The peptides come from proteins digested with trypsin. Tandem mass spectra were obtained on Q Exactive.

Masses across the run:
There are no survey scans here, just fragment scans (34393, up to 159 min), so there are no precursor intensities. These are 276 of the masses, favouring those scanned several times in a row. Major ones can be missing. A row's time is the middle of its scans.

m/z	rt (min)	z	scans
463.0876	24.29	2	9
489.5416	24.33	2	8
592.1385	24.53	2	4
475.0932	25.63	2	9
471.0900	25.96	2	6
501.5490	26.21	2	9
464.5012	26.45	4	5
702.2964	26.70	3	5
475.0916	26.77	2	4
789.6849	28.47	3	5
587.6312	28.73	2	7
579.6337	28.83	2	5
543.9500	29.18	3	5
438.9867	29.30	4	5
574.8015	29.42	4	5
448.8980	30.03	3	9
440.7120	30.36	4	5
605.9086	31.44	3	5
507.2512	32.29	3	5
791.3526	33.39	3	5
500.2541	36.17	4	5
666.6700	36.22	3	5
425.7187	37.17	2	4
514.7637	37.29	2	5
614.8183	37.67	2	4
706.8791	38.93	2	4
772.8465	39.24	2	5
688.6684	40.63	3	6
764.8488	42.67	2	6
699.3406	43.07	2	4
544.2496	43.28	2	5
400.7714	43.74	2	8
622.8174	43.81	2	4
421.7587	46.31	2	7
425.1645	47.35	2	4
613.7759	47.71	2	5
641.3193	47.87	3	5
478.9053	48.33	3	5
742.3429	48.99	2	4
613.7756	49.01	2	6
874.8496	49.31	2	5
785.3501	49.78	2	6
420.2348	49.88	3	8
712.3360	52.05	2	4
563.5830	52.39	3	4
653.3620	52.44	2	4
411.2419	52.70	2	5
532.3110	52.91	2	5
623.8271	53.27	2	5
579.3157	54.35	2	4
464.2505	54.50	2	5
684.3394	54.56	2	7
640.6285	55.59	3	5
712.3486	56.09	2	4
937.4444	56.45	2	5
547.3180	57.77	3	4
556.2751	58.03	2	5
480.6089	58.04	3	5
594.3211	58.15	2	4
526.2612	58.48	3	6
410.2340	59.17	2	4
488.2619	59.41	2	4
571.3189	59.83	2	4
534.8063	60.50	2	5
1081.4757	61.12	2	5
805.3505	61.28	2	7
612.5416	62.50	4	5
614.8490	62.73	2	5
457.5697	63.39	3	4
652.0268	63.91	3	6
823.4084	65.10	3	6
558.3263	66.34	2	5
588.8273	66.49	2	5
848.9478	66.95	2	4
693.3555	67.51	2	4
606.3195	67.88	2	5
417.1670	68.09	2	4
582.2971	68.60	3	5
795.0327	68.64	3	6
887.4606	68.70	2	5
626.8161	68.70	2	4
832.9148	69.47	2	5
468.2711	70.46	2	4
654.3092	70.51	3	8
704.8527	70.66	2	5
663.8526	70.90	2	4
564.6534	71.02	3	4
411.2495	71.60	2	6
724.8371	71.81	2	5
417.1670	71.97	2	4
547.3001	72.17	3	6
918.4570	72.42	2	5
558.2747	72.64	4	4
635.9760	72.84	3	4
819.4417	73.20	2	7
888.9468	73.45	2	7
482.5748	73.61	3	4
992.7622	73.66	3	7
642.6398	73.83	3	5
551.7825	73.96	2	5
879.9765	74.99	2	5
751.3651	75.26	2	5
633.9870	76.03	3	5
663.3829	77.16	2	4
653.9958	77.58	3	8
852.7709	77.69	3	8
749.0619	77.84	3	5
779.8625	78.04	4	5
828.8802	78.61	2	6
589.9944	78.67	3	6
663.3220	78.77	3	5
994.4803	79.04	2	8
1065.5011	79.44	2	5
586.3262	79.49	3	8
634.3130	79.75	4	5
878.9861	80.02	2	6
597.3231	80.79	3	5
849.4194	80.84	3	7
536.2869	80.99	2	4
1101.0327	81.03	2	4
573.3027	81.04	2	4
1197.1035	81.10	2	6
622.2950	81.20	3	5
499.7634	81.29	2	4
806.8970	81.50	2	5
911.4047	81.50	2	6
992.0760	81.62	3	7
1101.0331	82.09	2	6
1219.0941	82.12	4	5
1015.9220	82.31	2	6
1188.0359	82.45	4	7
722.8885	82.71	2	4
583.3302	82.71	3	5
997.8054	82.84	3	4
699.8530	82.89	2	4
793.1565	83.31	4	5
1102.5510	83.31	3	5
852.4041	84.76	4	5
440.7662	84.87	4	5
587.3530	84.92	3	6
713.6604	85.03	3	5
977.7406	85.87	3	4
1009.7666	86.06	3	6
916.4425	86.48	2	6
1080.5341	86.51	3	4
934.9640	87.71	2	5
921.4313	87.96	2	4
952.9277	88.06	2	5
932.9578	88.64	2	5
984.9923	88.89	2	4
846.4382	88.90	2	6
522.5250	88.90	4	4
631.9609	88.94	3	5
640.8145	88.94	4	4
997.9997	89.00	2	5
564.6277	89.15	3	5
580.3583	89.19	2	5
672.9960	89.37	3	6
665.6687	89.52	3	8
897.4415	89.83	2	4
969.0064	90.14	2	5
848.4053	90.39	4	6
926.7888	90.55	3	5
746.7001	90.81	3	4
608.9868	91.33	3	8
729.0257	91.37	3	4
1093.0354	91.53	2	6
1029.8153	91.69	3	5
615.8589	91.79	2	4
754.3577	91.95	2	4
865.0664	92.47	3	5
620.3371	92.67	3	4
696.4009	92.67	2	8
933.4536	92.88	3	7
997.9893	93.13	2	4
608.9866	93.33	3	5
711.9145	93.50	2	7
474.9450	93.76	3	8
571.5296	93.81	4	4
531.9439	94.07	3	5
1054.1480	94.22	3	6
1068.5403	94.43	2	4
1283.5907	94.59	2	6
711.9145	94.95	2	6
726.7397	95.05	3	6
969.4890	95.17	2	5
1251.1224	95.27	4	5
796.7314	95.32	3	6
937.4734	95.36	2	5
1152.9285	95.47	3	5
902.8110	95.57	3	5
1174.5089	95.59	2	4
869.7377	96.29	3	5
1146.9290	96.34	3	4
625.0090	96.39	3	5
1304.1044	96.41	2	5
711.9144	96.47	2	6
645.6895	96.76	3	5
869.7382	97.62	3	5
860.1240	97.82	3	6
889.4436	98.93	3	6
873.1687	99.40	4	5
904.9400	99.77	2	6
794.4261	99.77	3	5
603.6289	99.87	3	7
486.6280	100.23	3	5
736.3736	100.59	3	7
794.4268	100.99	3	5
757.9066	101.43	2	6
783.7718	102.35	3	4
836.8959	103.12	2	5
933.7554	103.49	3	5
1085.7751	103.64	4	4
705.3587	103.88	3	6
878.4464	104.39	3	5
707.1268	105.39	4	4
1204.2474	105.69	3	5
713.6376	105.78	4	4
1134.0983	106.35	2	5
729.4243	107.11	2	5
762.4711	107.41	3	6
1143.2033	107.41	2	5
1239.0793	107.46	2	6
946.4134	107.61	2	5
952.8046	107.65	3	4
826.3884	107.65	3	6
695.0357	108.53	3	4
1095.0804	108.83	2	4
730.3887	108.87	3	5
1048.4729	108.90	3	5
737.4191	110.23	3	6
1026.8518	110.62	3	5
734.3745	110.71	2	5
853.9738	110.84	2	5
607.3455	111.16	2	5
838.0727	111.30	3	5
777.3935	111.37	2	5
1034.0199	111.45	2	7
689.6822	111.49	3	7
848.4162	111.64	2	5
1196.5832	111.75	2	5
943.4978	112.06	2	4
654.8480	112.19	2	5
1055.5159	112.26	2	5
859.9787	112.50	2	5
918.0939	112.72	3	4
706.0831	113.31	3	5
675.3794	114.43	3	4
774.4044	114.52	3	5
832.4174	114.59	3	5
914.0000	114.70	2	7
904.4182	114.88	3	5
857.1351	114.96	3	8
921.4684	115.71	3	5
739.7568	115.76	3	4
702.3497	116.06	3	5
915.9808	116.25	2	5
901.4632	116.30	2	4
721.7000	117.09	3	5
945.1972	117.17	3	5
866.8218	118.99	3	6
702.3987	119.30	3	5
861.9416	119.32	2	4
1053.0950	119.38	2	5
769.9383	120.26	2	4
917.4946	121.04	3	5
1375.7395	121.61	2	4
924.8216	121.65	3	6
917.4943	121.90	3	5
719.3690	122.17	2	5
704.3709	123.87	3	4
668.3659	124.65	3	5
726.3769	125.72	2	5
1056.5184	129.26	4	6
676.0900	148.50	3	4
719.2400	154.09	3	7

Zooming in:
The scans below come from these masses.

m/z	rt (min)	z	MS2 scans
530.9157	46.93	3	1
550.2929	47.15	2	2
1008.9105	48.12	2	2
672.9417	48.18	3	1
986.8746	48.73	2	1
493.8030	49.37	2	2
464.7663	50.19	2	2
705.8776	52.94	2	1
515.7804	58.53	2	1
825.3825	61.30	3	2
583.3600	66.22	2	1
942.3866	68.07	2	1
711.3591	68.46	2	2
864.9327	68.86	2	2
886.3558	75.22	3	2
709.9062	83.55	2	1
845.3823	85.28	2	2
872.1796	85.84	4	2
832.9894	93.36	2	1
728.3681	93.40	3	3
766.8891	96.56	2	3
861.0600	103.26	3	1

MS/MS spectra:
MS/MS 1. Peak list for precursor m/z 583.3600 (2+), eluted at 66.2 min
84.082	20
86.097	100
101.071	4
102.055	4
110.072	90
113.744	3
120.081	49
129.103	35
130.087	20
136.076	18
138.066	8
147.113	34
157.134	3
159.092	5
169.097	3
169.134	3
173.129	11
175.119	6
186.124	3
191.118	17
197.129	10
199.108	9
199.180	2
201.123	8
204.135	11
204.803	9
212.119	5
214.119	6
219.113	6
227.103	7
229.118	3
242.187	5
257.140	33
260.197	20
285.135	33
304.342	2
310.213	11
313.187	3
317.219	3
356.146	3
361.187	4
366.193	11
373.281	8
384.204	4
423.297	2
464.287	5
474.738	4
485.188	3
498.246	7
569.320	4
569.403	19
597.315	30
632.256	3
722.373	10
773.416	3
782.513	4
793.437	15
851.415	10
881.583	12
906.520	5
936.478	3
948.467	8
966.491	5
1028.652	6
Peak labels: 84.082 immonium K-NH3, 86.097 immonium L/I, 110.072 immonium H, 120.081 immonium F, 129.103 y1-H2O, 130.087 y1-NH3, 147.113 y1, 169.134 internal-VP-CO, 186.124 internal-VN-CO, 197.129 internal-VP, 214.119 internal-VN, 242.187 y2-H2O, 257.140 a2, 260.197 y2, 285.135 b2, 310.213 internal-PVI, 313.187 internal-VNV, 361.187 internal-FVN, 366.193 b3-H2O, 373.281 y3, 384.204 b3, 423.297 internal-PVIL, 498.246 b4, 569.320 a5, 569.403 y5, 597.315 b5, 782.513 y7, 793.437 b7, 881.583 y8, 906.520 b8, 1028.652 y9
Suggested sequence: HFVNVPVILK (75%) / something unlisted (25%)

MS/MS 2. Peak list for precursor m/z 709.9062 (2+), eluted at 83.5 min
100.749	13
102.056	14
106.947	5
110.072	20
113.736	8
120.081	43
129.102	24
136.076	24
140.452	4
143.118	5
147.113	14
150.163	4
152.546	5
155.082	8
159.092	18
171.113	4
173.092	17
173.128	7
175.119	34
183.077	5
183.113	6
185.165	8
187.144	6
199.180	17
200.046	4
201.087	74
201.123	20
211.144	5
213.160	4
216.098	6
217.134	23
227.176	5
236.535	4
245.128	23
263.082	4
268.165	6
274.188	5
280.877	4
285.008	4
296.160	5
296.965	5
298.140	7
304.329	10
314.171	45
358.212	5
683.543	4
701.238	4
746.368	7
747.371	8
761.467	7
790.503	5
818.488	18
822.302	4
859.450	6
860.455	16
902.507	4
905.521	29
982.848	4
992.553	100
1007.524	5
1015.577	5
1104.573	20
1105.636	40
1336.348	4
Peak labels: 102.056 a1, 120.081 immonium F, 173.092 a2, 173.128 internal-IS-CO, 175.119 y1, 183.077 b2-H2O, 183.113 internal-IS-H2O, 199.180 internal-II-CO, 201.087 b2, 201.123 internal-IS, 227.176 internal-II, 274.188 y2, 296.160 b3-H2O, 314.171 b3, 761.467 y6, 818.488 y7, 905.521 y8, 992.553 y9, 1105.636 y10
Suggested sequence: EAIISSGVQLFVR (98%)

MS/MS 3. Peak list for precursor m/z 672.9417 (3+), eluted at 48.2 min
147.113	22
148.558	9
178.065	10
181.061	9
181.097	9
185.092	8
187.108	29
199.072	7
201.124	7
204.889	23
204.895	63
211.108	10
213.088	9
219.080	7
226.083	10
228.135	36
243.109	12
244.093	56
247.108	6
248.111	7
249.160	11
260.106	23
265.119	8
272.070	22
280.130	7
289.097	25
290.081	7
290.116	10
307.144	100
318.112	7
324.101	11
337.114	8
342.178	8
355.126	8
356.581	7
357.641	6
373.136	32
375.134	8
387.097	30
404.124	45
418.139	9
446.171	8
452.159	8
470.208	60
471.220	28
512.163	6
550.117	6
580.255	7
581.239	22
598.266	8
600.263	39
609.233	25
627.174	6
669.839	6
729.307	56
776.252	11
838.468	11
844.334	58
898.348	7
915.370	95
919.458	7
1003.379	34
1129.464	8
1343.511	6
Peak labels: 147.113 y1, 211.108 b2-NH3, 226.083 internal-NE-H2O, 228.135 b2, 243.109 internal-QN, 244.093 internal-NE, 260.106 internal-MQ, 272.070 internal-EC(cam)-H2O, 289.097 internal-C(cam)Q, 290.081 internal-EC(cam), 290.116 y2-NH3, 307.144 y2, 318.112 internal-ADM, 324.101 internal-YC(cam), 342.178 b3, 355.126 internal-NEE-H2O, 373.136 internal-NEE, 375.134 internal-DMQ, 404.124 internal-C(cam)QD, 418.139 internal-EC(cam)Q, 446.171 internal-ADMQ, 452.159 internal-QYC(cam), 470.208 y3, 471.220 b4, 580.255 y4-H2O, 581.239 y4-NH3, 598.266 y4, 600.263 b5, 729.307 y5, 844.334 y6, 898.348 y7-NH3, 915.370 y7, 1003.379 b8, 1129.464 y9
Suggested sequence: VQNEEC(cam)QDVADMQYC(cam)K (99%)

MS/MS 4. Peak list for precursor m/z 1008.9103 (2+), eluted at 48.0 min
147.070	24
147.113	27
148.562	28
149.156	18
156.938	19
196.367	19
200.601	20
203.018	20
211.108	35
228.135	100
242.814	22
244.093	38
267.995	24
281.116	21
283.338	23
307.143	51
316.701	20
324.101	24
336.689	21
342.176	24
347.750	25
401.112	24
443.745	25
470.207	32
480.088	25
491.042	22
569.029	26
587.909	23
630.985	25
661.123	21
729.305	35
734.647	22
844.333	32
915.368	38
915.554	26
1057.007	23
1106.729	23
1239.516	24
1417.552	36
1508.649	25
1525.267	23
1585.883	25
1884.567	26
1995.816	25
Same neutral mass as scan 3, in a different charge state and at about the same time. Shared peaks include scan 3's b2, b3, y1, y2, y3, y5, y6 and y7.
Peak labels: 147.113 y1, 211.108 b2-NH3, 228.135 b2, 307.143 y2, 342.176 b3, 470.207 y3, 729.305 y5, 844.333 y6, 915.368 y7, 1239.516 y10-H2O, 1417.552 y11
Suggested sequence: VQNEEC(cam)QDVADMQYC(cam)K (99%)

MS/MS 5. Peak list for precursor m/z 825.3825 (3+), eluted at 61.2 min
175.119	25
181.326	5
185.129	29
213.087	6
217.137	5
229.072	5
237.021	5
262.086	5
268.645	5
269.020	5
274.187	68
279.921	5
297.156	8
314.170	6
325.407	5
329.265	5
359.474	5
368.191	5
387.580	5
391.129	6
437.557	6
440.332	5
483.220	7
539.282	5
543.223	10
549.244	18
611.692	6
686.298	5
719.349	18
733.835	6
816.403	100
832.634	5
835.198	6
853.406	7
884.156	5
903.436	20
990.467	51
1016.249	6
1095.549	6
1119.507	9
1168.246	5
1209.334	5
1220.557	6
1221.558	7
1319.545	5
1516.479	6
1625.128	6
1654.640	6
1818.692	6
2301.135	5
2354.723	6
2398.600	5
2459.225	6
Peak labels: 175.119 y1, 185.129 b2, 262.086 internal-C(cam)T, 274.187 y2, 297.156 internal-PAQ, 314.170 b3, 368.191 internal-PAQA, 391.129 internal-C(cam)TE, 483.220 internal-PAQAD, 539.282 b6, 543.223 internal-PGIC(cam)D, 549.244 y4, 719.349 y6, 816.403 y7, 853.406 b9, 903.436 y8, 990.467 y9, 1119.507 y10, 1220.557 y11, 1221.558 y11 isotope
Suggested sequence: AIEGPAQADIQC(cam)TESSPGIC(cam)DVR (99%)

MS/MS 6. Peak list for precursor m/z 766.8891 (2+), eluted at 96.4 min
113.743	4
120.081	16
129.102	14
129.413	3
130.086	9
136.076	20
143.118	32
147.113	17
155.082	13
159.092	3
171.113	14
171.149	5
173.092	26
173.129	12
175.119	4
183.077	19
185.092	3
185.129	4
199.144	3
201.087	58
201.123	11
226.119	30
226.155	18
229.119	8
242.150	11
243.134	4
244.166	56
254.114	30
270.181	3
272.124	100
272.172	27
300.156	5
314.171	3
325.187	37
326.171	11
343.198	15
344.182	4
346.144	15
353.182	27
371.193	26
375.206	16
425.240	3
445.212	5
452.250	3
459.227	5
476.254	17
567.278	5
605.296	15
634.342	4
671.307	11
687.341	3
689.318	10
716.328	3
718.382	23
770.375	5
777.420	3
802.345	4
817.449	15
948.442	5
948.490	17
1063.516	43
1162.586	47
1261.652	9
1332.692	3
Peak labels: 129.102 y1-H2O, 130.086 y1-NH3, 143.118 internal-AV-CO, 147.113 y1, 171.113 internal-AV, 171.149 internal-VV-CO, 173.092 a2, 183.077 b2-H2O, 199.144 internal-VV, 201.087 b2, 226.155 y2-H2O, 242.150 internal-AAV, 243.134 internal-LE, 244.166 y2, 254.114 b3-H2O, 270.181 internal-AVV, 272.124 b3, 314.171 internal-VVD, 326.171 internal-LET-H2O, 343.198 a4, 344.182 internal-LET, 346.144 internal-VDM, 353.182 b4-H2O, 371.193 b4, 375.206 y3, 445.212 internal-VVDM, 452.250 b5-H2O, 459.227 y4-NH3, 476.254 y4, 567.278 b6-H2O, 605.296 y5, 716.328 b7, 718.382 y6, 817.449 y7, 948.490 y8, 1063.516 y9, 1162.586 y10, 1261.652 y11, 1332.692 y12
Suggested sequence: EAAVVDMVLETMPK (99%)

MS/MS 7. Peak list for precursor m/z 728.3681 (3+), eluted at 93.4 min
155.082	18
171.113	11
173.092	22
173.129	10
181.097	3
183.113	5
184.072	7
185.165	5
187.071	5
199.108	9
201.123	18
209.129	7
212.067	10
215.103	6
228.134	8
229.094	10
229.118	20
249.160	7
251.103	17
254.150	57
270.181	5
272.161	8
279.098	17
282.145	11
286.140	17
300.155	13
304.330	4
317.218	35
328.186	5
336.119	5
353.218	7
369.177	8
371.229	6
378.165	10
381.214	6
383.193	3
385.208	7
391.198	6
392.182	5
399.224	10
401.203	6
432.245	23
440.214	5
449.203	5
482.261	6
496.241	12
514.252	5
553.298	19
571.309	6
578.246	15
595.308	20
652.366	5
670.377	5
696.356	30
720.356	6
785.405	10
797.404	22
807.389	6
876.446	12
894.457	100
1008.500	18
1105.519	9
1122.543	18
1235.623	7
Peak labels: none
Suggested sequence: not identified

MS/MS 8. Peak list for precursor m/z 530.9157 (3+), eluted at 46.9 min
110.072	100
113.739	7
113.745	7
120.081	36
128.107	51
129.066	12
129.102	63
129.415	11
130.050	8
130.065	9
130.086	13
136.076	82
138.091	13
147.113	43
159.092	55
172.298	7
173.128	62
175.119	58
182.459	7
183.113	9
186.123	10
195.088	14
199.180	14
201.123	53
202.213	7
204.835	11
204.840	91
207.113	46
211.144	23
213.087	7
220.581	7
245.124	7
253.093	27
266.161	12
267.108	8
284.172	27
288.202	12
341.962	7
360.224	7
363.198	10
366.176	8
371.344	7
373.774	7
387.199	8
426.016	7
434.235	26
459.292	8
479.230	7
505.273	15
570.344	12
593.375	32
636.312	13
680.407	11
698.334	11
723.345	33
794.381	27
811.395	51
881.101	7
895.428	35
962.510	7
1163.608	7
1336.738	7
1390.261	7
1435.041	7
Peak labels: 110.072 immonium H, 159.092 immonium W, 173.128 a2, 175.119 y1, 183.113 b2-H2O, 201.123 b2, 245.124 y2-NH3, 363.198 y3, 387.199 b3, 434.235 y4, 505.273 y5, 636.312 y6, 723.345 y7, 794.381 y8, 895.428 y9
Suggested sequence: VTWDGHTASMAATSR (99%)

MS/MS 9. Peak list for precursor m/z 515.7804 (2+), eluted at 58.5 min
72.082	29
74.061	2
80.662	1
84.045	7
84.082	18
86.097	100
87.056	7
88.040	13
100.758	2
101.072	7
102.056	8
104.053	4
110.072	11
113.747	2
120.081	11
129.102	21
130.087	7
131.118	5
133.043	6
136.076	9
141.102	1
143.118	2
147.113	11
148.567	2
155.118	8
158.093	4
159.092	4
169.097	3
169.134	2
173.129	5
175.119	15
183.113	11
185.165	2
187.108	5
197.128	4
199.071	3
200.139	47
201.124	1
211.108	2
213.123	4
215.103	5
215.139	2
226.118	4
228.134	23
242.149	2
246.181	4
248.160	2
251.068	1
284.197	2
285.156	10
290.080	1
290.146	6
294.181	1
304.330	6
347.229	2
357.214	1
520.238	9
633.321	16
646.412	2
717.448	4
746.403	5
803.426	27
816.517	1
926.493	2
Peak labels: 74.061 immonium T, 84.045 immonium E-H2O, 86.097 immonium L/I, 87.056 a1, 88.040 immonium D, 102.056 immonium E, 158.093 y1-NH3, 175.119 y1, 197.128 internal-LT-H2O, 200.139 a2, 211.108 b2-NH3, 215.139 internal-LT, 228.134 b2, 284.197 internal-LGL, 285.156 b3, 290.146 y2, 520.238 y4, 633.321 y5, 746.403 y6, 803.426 y7
Suggested sequence: NLGLLTEDR (99%)

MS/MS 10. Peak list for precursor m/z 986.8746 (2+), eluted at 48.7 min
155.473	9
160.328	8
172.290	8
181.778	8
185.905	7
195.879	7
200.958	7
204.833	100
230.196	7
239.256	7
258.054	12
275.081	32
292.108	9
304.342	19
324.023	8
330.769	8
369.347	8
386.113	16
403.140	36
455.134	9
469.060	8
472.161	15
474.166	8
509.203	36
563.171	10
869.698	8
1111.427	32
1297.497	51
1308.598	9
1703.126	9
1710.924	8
Peak labels: 258.054 b2-NH3, 275.081 b2, 386.113 b3-NH3, 403.140 b3, 509.203 y4, 563.171 b4, 1111.427 y9, 1297.497 y11
Suggested sequence: C(cam)NQC(cam)IGEANC(cam)AWC(cam)SDK (90%)

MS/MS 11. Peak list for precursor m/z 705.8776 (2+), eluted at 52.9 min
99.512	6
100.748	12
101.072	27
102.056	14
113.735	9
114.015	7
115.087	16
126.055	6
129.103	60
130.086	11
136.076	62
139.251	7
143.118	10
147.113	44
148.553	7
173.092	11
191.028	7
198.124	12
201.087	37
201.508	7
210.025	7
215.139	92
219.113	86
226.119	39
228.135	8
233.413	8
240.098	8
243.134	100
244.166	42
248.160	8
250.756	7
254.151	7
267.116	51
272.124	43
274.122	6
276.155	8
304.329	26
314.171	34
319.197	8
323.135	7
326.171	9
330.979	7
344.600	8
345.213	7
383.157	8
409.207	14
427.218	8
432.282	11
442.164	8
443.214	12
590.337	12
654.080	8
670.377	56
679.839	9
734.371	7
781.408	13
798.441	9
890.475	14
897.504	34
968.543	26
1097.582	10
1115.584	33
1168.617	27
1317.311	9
Peak labels: 101.072 immonium Q, 102.056 immonium E, 129.103 y1-H2O, 130.086 y1-NH3, 147.113 y1, 215.139 a2, 243.134 b2, 244.166 y2, 272.124 internal-AEA, 314.171 b3, 326.171 internal-PDL, 345.213 y3, 427.218 internal-PDLT, 443.214 b4, 670.377 y6, 781.408 y7-NH3, 798.441 y7, 897.504 y8, 968.543 y9, 1097.582 y10, 1168.617 y11
Suggested sequence: LEAEAVQPDLTPK (99%)

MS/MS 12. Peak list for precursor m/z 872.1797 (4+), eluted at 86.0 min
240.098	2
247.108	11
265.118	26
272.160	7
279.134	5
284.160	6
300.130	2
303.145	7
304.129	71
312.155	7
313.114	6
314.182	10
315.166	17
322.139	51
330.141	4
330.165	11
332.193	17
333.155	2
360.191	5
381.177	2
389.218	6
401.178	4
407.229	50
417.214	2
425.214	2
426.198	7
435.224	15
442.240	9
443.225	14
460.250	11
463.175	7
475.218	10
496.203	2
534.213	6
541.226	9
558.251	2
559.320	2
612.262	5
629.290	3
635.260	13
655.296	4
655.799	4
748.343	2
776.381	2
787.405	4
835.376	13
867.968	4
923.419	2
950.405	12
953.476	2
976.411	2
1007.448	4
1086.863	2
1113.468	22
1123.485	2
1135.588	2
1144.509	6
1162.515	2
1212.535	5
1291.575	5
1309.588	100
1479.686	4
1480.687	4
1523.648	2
Peak labels: 312.155 b3-H2O, 314.182 y3-H2O, 315.166 y3-NH3, 330.165 b3, 332.193 y3, 426.198 b4-H2O, 442.240 y4-H2O, 443.225 y4-NH3, 460.250 y4, 541.226 b5-NH3, 558.251 b5, 559.320 y5, 612.262 b6-NH3, 629.290 b6, 787.405 y7, 867.968 y15++
Suggested sequence: DLTNNAFYYRTYNDMTIRVAYLNNVQQGK (90%)

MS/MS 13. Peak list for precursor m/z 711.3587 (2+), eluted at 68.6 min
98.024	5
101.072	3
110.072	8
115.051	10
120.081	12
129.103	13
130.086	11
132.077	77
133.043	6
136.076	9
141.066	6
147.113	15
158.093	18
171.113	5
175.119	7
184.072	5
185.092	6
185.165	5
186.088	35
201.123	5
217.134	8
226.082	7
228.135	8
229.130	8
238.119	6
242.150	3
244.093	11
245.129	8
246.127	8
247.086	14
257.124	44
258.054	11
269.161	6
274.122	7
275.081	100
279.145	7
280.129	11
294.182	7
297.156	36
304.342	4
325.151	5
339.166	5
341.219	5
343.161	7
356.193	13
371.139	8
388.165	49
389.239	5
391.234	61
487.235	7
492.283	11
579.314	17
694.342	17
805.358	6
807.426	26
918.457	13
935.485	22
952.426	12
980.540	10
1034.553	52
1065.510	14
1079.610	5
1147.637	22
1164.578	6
Peak labels: 101.072 immonium Q, 120.081 immonium F, 129.103 y1-H2O, 130.086 y1-NH3, 133.043 immonium C(cam), 147.113 y1, 217.134 internal-PF-CO, 228.135 internal-VQ, 242.150 internal-QI, 245.129 internal-PF, 246.127 internal-C(cam)I-CO, 247.086 a2, 258.054 b2-NH3, 274.122 internal-C(cam)I, 275.081 b2, 294.182 y2, 341.219 internal-IVQ, 371.139 b3-NH3, 388.165 b3, 391.234 y3, 487.235 b4, 492.283 y4, 579.314 y5, 694.342 y6, 807.426 y7, 918.457 y8-NH3, 935.485 y8, 1034.553 y9, 1147.637 y10
Suggested sequence: NC(cam)IVQIDSTPFK (99%)

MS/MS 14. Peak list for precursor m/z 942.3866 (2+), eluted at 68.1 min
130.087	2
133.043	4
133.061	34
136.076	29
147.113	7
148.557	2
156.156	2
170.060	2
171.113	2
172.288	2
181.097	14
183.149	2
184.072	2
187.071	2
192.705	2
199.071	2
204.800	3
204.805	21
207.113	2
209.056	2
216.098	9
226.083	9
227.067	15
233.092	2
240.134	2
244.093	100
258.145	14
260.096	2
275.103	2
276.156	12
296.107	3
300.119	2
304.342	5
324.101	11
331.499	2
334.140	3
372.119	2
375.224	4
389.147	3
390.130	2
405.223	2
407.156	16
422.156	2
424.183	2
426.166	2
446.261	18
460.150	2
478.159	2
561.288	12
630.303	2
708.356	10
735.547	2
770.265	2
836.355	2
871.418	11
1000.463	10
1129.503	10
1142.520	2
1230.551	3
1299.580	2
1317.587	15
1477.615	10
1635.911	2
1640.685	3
Peak labels: 130.087 y1-NH3, 133.043 immonium C(cam), 136.076 immonium Y, 147.113 y1, 171.113 internal-AV, 187.071 internal-DA, 216.098 a2, 226.083 b2-H2O, 227.067 b2-NH3, 244.093 b2, 258.145 y2-H2O, 276.156 y2, 296.107 internal-YC(cam)-CO, 324.101 internal-YC(cam), 334.140 internal-FDA, 375.224 y3, 389.147 b3-H2O, 390.130 b3-NH3, 407.156 b3, 422.156 internal-EEY, 426.166 internal-YFD, 446.261 y4, 478.159 internal-C(cam)STE, 561.288 y5, 708.356 y6, 871.418 y7, 1000.463 y8, 1129.503 y9, 1230.551 y10, 1299.580 y11-H2O, 1317.587 y11, 1477.615 y12, 1640.685 y13
Suggested sequence: DQYC(cam)STEEYFDAVEK (99%)

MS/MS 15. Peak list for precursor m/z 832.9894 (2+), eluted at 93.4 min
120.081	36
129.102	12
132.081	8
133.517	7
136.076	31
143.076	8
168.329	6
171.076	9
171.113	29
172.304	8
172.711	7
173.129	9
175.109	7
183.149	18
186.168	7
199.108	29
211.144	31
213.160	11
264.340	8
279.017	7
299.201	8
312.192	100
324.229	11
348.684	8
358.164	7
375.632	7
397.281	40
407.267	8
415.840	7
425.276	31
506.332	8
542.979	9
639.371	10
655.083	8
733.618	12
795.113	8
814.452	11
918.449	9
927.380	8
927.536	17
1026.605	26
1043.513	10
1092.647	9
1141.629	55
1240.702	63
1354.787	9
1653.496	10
Peak labels: 171.113 a2, 183.149 internal-PL-CO, 199.108 b2, 211.144 internal-PL, 213.160 internal-IV, 312.192 b3, 324.229 internal-PLI, 397.281 a4, 407.267 b4-H2O, 425.276 b4, 506.332 b5-H2O, 639.371 b6, 814.452 y7, 927.536 y8, 1026.605 y9, 1141.629 y10, 1240.702 y11
Suggested sequence: TPLIVDVLNIQGVQR (99%)

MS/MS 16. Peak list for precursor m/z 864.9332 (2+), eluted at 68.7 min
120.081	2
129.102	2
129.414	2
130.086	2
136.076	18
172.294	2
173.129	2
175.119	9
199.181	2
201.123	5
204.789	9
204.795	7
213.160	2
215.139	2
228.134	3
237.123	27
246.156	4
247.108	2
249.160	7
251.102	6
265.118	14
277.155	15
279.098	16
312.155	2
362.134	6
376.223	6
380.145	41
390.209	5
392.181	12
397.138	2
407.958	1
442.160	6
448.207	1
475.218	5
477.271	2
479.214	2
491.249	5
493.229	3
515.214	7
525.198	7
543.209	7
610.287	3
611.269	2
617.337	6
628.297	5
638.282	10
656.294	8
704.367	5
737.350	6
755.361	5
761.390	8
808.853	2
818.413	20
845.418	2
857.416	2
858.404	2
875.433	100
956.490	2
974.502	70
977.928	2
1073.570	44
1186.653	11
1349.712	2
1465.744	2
Peak labels: 136.076 immonium Y, 175.119 y1, 213.160 internal-LV, 228.134 internal-GGL, 237.123 a2, 246.156 y2, 247.108 b2-H2O, 249.160 internal-YL-CO, 251.102 internal-YD-CO, 265.118 b2, 277.155 internal-YL, 279.098 internal-YD, 362.134 b3-H2O, 376.223 internal-YLV, 380.145 b3, 390.209 y4, 392.181 internal-DYL, 442.160 internal-YDY, 491.249 internal-DYLV, 515.214 a4, 525.198 b4-H2O, 543.209 b4, 617.337 y7, 628.297 a5, 638.282 b5-H2O, 656.294 b5, 704.367 y8, 737.350 b6-H2O, 755.361 b6, 761.390 y9, 818.413 y10, 857.416 y11-H2O, 858.404 y11-NH3, 875.433 y11, 956.490 y12-H2O, 974.502 y12, 1073.570 y13, 1186.653 y14, 1349.712 y15
Suggested sequence: TYDYLVVGGGSGGLGSAR (99%)

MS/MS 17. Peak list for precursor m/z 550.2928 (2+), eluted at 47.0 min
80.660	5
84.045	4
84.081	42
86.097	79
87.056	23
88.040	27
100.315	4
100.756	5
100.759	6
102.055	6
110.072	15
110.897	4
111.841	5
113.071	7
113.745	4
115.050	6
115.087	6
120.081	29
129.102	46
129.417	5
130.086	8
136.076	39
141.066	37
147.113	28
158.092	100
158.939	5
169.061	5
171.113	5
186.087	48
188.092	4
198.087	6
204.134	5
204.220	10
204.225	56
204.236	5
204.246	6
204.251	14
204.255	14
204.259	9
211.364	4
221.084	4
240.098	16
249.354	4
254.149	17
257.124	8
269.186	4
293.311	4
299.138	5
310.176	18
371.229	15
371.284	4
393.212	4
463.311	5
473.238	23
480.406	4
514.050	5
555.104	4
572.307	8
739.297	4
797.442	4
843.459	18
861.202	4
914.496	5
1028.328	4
Peak labels: 84.081 immonium K-NH3, 86.097 immonium L/I, 87.056 a1, 129.102 y1-H2O, 130.086 y1-NH3, 136.076 immonium Y, 147.113 y1, 158.092 a2, 169.061 b2-NH3, 186.087 b2, 240.098 b3-NH3, 257.124 b3, 310.176 y2, 371.229 internal-GTIV, 473.238 y3, 572.307 y4, 843.459 y7, 914.496 y8
Suggested sequence: NAAGTIVYYK (99%)

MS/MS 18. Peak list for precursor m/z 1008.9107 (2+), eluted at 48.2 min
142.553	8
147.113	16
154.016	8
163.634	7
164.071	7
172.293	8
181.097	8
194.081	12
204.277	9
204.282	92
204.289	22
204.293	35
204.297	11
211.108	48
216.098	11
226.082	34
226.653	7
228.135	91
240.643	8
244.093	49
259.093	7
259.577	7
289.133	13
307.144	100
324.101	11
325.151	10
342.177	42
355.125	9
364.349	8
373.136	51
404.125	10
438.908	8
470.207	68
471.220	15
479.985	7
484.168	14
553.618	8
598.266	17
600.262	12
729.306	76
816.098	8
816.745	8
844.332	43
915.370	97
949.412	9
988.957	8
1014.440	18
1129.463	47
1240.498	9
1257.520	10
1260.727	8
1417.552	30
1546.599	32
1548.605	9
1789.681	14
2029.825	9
The same precursor as scan 4 and at about the same time. Shared peaks include scan 4's b3, y1, y2, y3, y5, y6, y7 and y11.
Peak labels: 147.113 y1, 211.108 b2-NH3, 216.098 internal-NE-CO, 226.082 internal-NE-H2O, 228.135 b2, 244.093 internal-NE, 259.093 internal-EE, 289.133 y2-H2O, 307.144 y2, 324.101 internal-YC(cam), 325.151 b3-NH3, 342.177 b3, 355.125 internal-NEE-H2O, 373.136 internal-NEE, 404.125 internal-C(cam)QD, 470.207 y3, 471.220 b4, 598.266 y4, 600.262 b5, 729.306 y5, 844.332 y6, 915.370 y7, 1014.440 y8, 1129.463 y9, 1240.498 y10-NH3, 1257.520 y10, 1417.552 y11, 1546.599 y12, 1789.681 y14
Suggested sequence: VQNEEC(cam)QDVADMQYC(cam)K (99%)

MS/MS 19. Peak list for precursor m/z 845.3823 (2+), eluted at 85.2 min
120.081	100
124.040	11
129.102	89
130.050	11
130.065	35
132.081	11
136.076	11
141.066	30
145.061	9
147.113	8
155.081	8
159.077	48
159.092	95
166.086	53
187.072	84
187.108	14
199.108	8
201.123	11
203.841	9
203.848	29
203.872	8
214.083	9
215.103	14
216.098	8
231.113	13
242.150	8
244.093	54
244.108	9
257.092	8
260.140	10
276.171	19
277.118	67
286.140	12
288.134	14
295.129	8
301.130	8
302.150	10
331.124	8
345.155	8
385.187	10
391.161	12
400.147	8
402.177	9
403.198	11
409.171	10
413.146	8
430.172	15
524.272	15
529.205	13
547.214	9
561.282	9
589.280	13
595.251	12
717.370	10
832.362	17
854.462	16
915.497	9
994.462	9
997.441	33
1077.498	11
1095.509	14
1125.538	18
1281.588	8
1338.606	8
Peak labels: 120.081 immonium F, 145.061 internal-GS, 155.081 internal-PG, 159.077 a2, 159.092 immonium W, 166.086 y1, 187.072 b2, 216.098 a3, 244.093 b3, 244.108 internal-WG, 260.140 internal-TW-CO, 276.171 internal-FK, 277.118 y2-H2O, 288.134 internal-TW, 295.129 y2, 301.130 internal-WGG, 302.150 internal-PGF, 331.124 b4, 345.155 internal-TWG, 391.161 y4-H2O, 400.147 b5-H2O, 402.177 internal-TWGG, 403.198 internal-PGFT, 409.171 y4, 430.172 internal-WGGE, 547.214 b6-H2O, 589.280 internal-PGFTW, 595.251 y5, 994.462 b10, 997.441 y9, 1077.498 b11-H2O, 1095.509 b11, 1125.538 y10, 1281.588 b12, 1338.606 b13
Suggested sequence: GEGSSFKPGFTWGGEF (99%)

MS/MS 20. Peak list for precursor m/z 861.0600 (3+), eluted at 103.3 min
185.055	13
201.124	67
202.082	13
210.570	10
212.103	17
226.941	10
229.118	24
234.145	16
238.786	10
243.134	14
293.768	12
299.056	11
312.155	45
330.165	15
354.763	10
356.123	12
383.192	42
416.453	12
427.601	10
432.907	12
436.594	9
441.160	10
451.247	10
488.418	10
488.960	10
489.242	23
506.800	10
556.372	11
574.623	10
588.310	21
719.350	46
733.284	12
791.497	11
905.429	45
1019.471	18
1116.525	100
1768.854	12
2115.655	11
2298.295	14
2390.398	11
Peak labels: 201.124 a2, 212.103 internal-NP, 229.118 b2, 243.134 internal-IE, 312.155 b3-H2O, 330.165 b3, 383.192 b4-H2O, 489.242 y4, 588.310 y5, 719.350 y6, 905.429 y7, 1019.471 y8, 1116.525 y9
Suggested sequence: DLTAVC(cam)MIEGFNNPNWMVQADR (90%)

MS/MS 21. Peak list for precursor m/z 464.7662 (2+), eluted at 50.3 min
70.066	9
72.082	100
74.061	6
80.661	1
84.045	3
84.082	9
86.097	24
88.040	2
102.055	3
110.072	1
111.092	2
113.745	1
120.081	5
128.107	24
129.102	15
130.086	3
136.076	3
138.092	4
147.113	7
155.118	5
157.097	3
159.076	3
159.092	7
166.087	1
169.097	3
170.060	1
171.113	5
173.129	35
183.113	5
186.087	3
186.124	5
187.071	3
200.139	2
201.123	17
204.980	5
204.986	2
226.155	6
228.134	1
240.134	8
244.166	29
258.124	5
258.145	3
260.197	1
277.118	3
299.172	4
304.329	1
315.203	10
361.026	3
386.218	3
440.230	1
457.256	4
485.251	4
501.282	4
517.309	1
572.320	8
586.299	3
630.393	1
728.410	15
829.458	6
Peak labels: 70.066 immonium P, 72.082 immonium V, 74.061 immonium T, 84.082 immonium K-NH3, 129.102 y1-H2O, 130.086 y1-NH3, 147.113 y1, 157.097 internal-GV, 159.076 internal-TG, 159.092 immonium W, 169.097 internal-AP, 171.113 internal-VA, 173.129 a2, 183.113 b2-H2O, 201.123 b2, 226.155 y2-H2O, 228.134 internal-GVA, 240.134 b3-H2O, 244.166 y2, 258.124 internal-AW, 258.145 b3, 315.203 y3, 501.282 y4, 572.320 y5, 728.410 y7, 829.458 y8
Suggested sequence: VTGVAWAPK (99%)

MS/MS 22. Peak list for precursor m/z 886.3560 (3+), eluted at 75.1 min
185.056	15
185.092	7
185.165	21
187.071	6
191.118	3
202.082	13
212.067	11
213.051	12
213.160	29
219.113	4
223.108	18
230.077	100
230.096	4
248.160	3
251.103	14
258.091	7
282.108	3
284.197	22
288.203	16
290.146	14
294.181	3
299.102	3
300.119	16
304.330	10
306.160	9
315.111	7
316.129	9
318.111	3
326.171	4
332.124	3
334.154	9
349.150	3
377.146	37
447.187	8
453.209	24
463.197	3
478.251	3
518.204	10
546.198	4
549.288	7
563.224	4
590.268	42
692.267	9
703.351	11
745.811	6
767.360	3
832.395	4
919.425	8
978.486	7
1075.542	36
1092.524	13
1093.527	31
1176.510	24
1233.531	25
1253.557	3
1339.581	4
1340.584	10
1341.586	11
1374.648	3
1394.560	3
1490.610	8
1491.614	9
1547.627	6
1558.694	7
Peak labels: 187.071 internal-GE, 202.082 a2, 212.067 b2-H2O, 213.051 b2-NH3, 230.077 b2, 230.096 internal-PC(cam)-CO, 258.091 internal-PC(cam), 290.146 y2, 306.160 internal-FW-CO, 315.111 internal-GPC(cam), 316.129 internal-WE, 318.111 internal-EMG, 334.154 internal-FW, 349.150 a3, 377.146 b3, 453.209 y3, 463.197 internal-FWE, 546.198 b4-NH3, 563.224 b4, 590.268 y4, 692.267 b5, 703.351 y5, 745.811 y12++, 832.395 y6, 919.425 y7, 1176.510 y9, 1233.531 y10, 1490.610 y12, 1491.614 y12 isotope, 1547.627 y13
Suggested sequence: DNFWEMGETGPC(cam)GPC(cam)SEIHYDR (99%)

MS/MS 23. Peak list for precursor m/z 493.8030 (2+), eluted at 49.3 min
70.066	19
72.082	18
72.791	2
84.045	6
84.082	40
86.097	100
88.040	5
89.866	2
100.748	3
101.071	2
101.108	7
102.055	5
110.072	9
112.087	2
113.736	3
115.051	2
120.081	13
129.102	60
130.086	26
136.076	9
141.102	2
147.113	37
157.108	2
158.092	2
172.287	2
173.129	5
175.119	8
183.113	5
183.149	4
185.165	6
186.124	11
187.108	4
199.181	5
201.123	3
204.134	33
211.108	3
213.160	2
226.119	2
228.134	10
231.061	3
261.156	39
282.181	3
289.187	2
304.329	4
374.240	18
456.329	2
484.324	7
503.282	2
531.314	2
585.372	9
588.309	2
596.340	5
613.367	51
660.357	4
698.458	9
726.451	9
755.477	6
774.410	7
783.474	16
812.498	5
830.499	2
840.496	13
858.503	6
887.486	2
Peak labels: 84.045 immonium E-H2O, 84.082 immonium K-NH3, 86.097 immonium L/I, 101.108 immonium K, 102.055 immonium E, 112.087 immonium R-NH3, 115.051 internal-GG, 129.102 y1-H2O, 130.086 y1-NH3, 147.113 y1, 186.124 y2-H2O, 187.108 y2-NH3, 204.134 y2, 228.134 internal-LGG, 261.156 y3, 374.240 y4, 456.329 a4, 484.324 b4, 503.282 y5, 585.372 a5, 596.340 b5-NH3, 613.367 b5, 698.458 a6, 726.451 b6, 755.477 a7, 783.474 b7, 812.498 a8, 830.499 y8, 840.496 b8
Suggested sequence: RLTLELGGK (99%)

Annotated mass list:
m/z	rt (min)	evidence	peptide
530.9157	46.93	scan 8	VTWDGHTASMAATSR
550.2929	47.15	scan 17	NAAGTIVYYK
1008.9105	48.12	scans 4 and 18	VQNEEC(cam)QDVADMQYC(cam)K
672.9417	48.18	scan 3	VQNEEC(cam)QDVADMQYC(cam)K
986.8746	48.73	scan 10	C(cam)NQC(cam)IGEANC(cam)AWC(cam)SDK
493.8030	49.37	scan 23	RLTLELGGK
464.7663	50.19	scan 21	VTGVAWAPK
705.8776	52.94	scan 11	LEAEAVQPDLTPK
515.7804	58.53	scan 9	NLGLLTEDR
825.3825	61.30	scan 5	AIEGPAQADIQC(cam)TESSPGIC(cam)DVR
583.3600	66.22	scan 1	HFVNVPVILK (uncertain)
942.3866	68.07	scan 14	DQYC(cam)STEEYFDAVEK
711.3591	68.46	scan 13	NC(cam)IVQIDSTPFK
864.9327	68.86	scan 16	TYDYLVVGGGSGGLGSAR
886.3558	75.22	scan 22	DNFWEMGETGPC(cam)GPC(cam)SEIHYDR
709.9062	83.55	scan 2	EAIISSGVQLFVR
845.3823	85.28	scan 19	GEGSSFKPGFTWGGEF
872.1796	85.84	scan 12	DLTNNAFYYRTYNDMTIRVAYLNNVQQGK
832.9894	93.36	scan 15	TPLIVDVLNIQGVQR
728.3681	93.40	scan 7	unassigned
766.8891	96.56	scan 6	EAAVVDMVLETMPK
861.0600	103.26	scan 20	DLTAVC(cam)MIEGFNNPNWMVQADR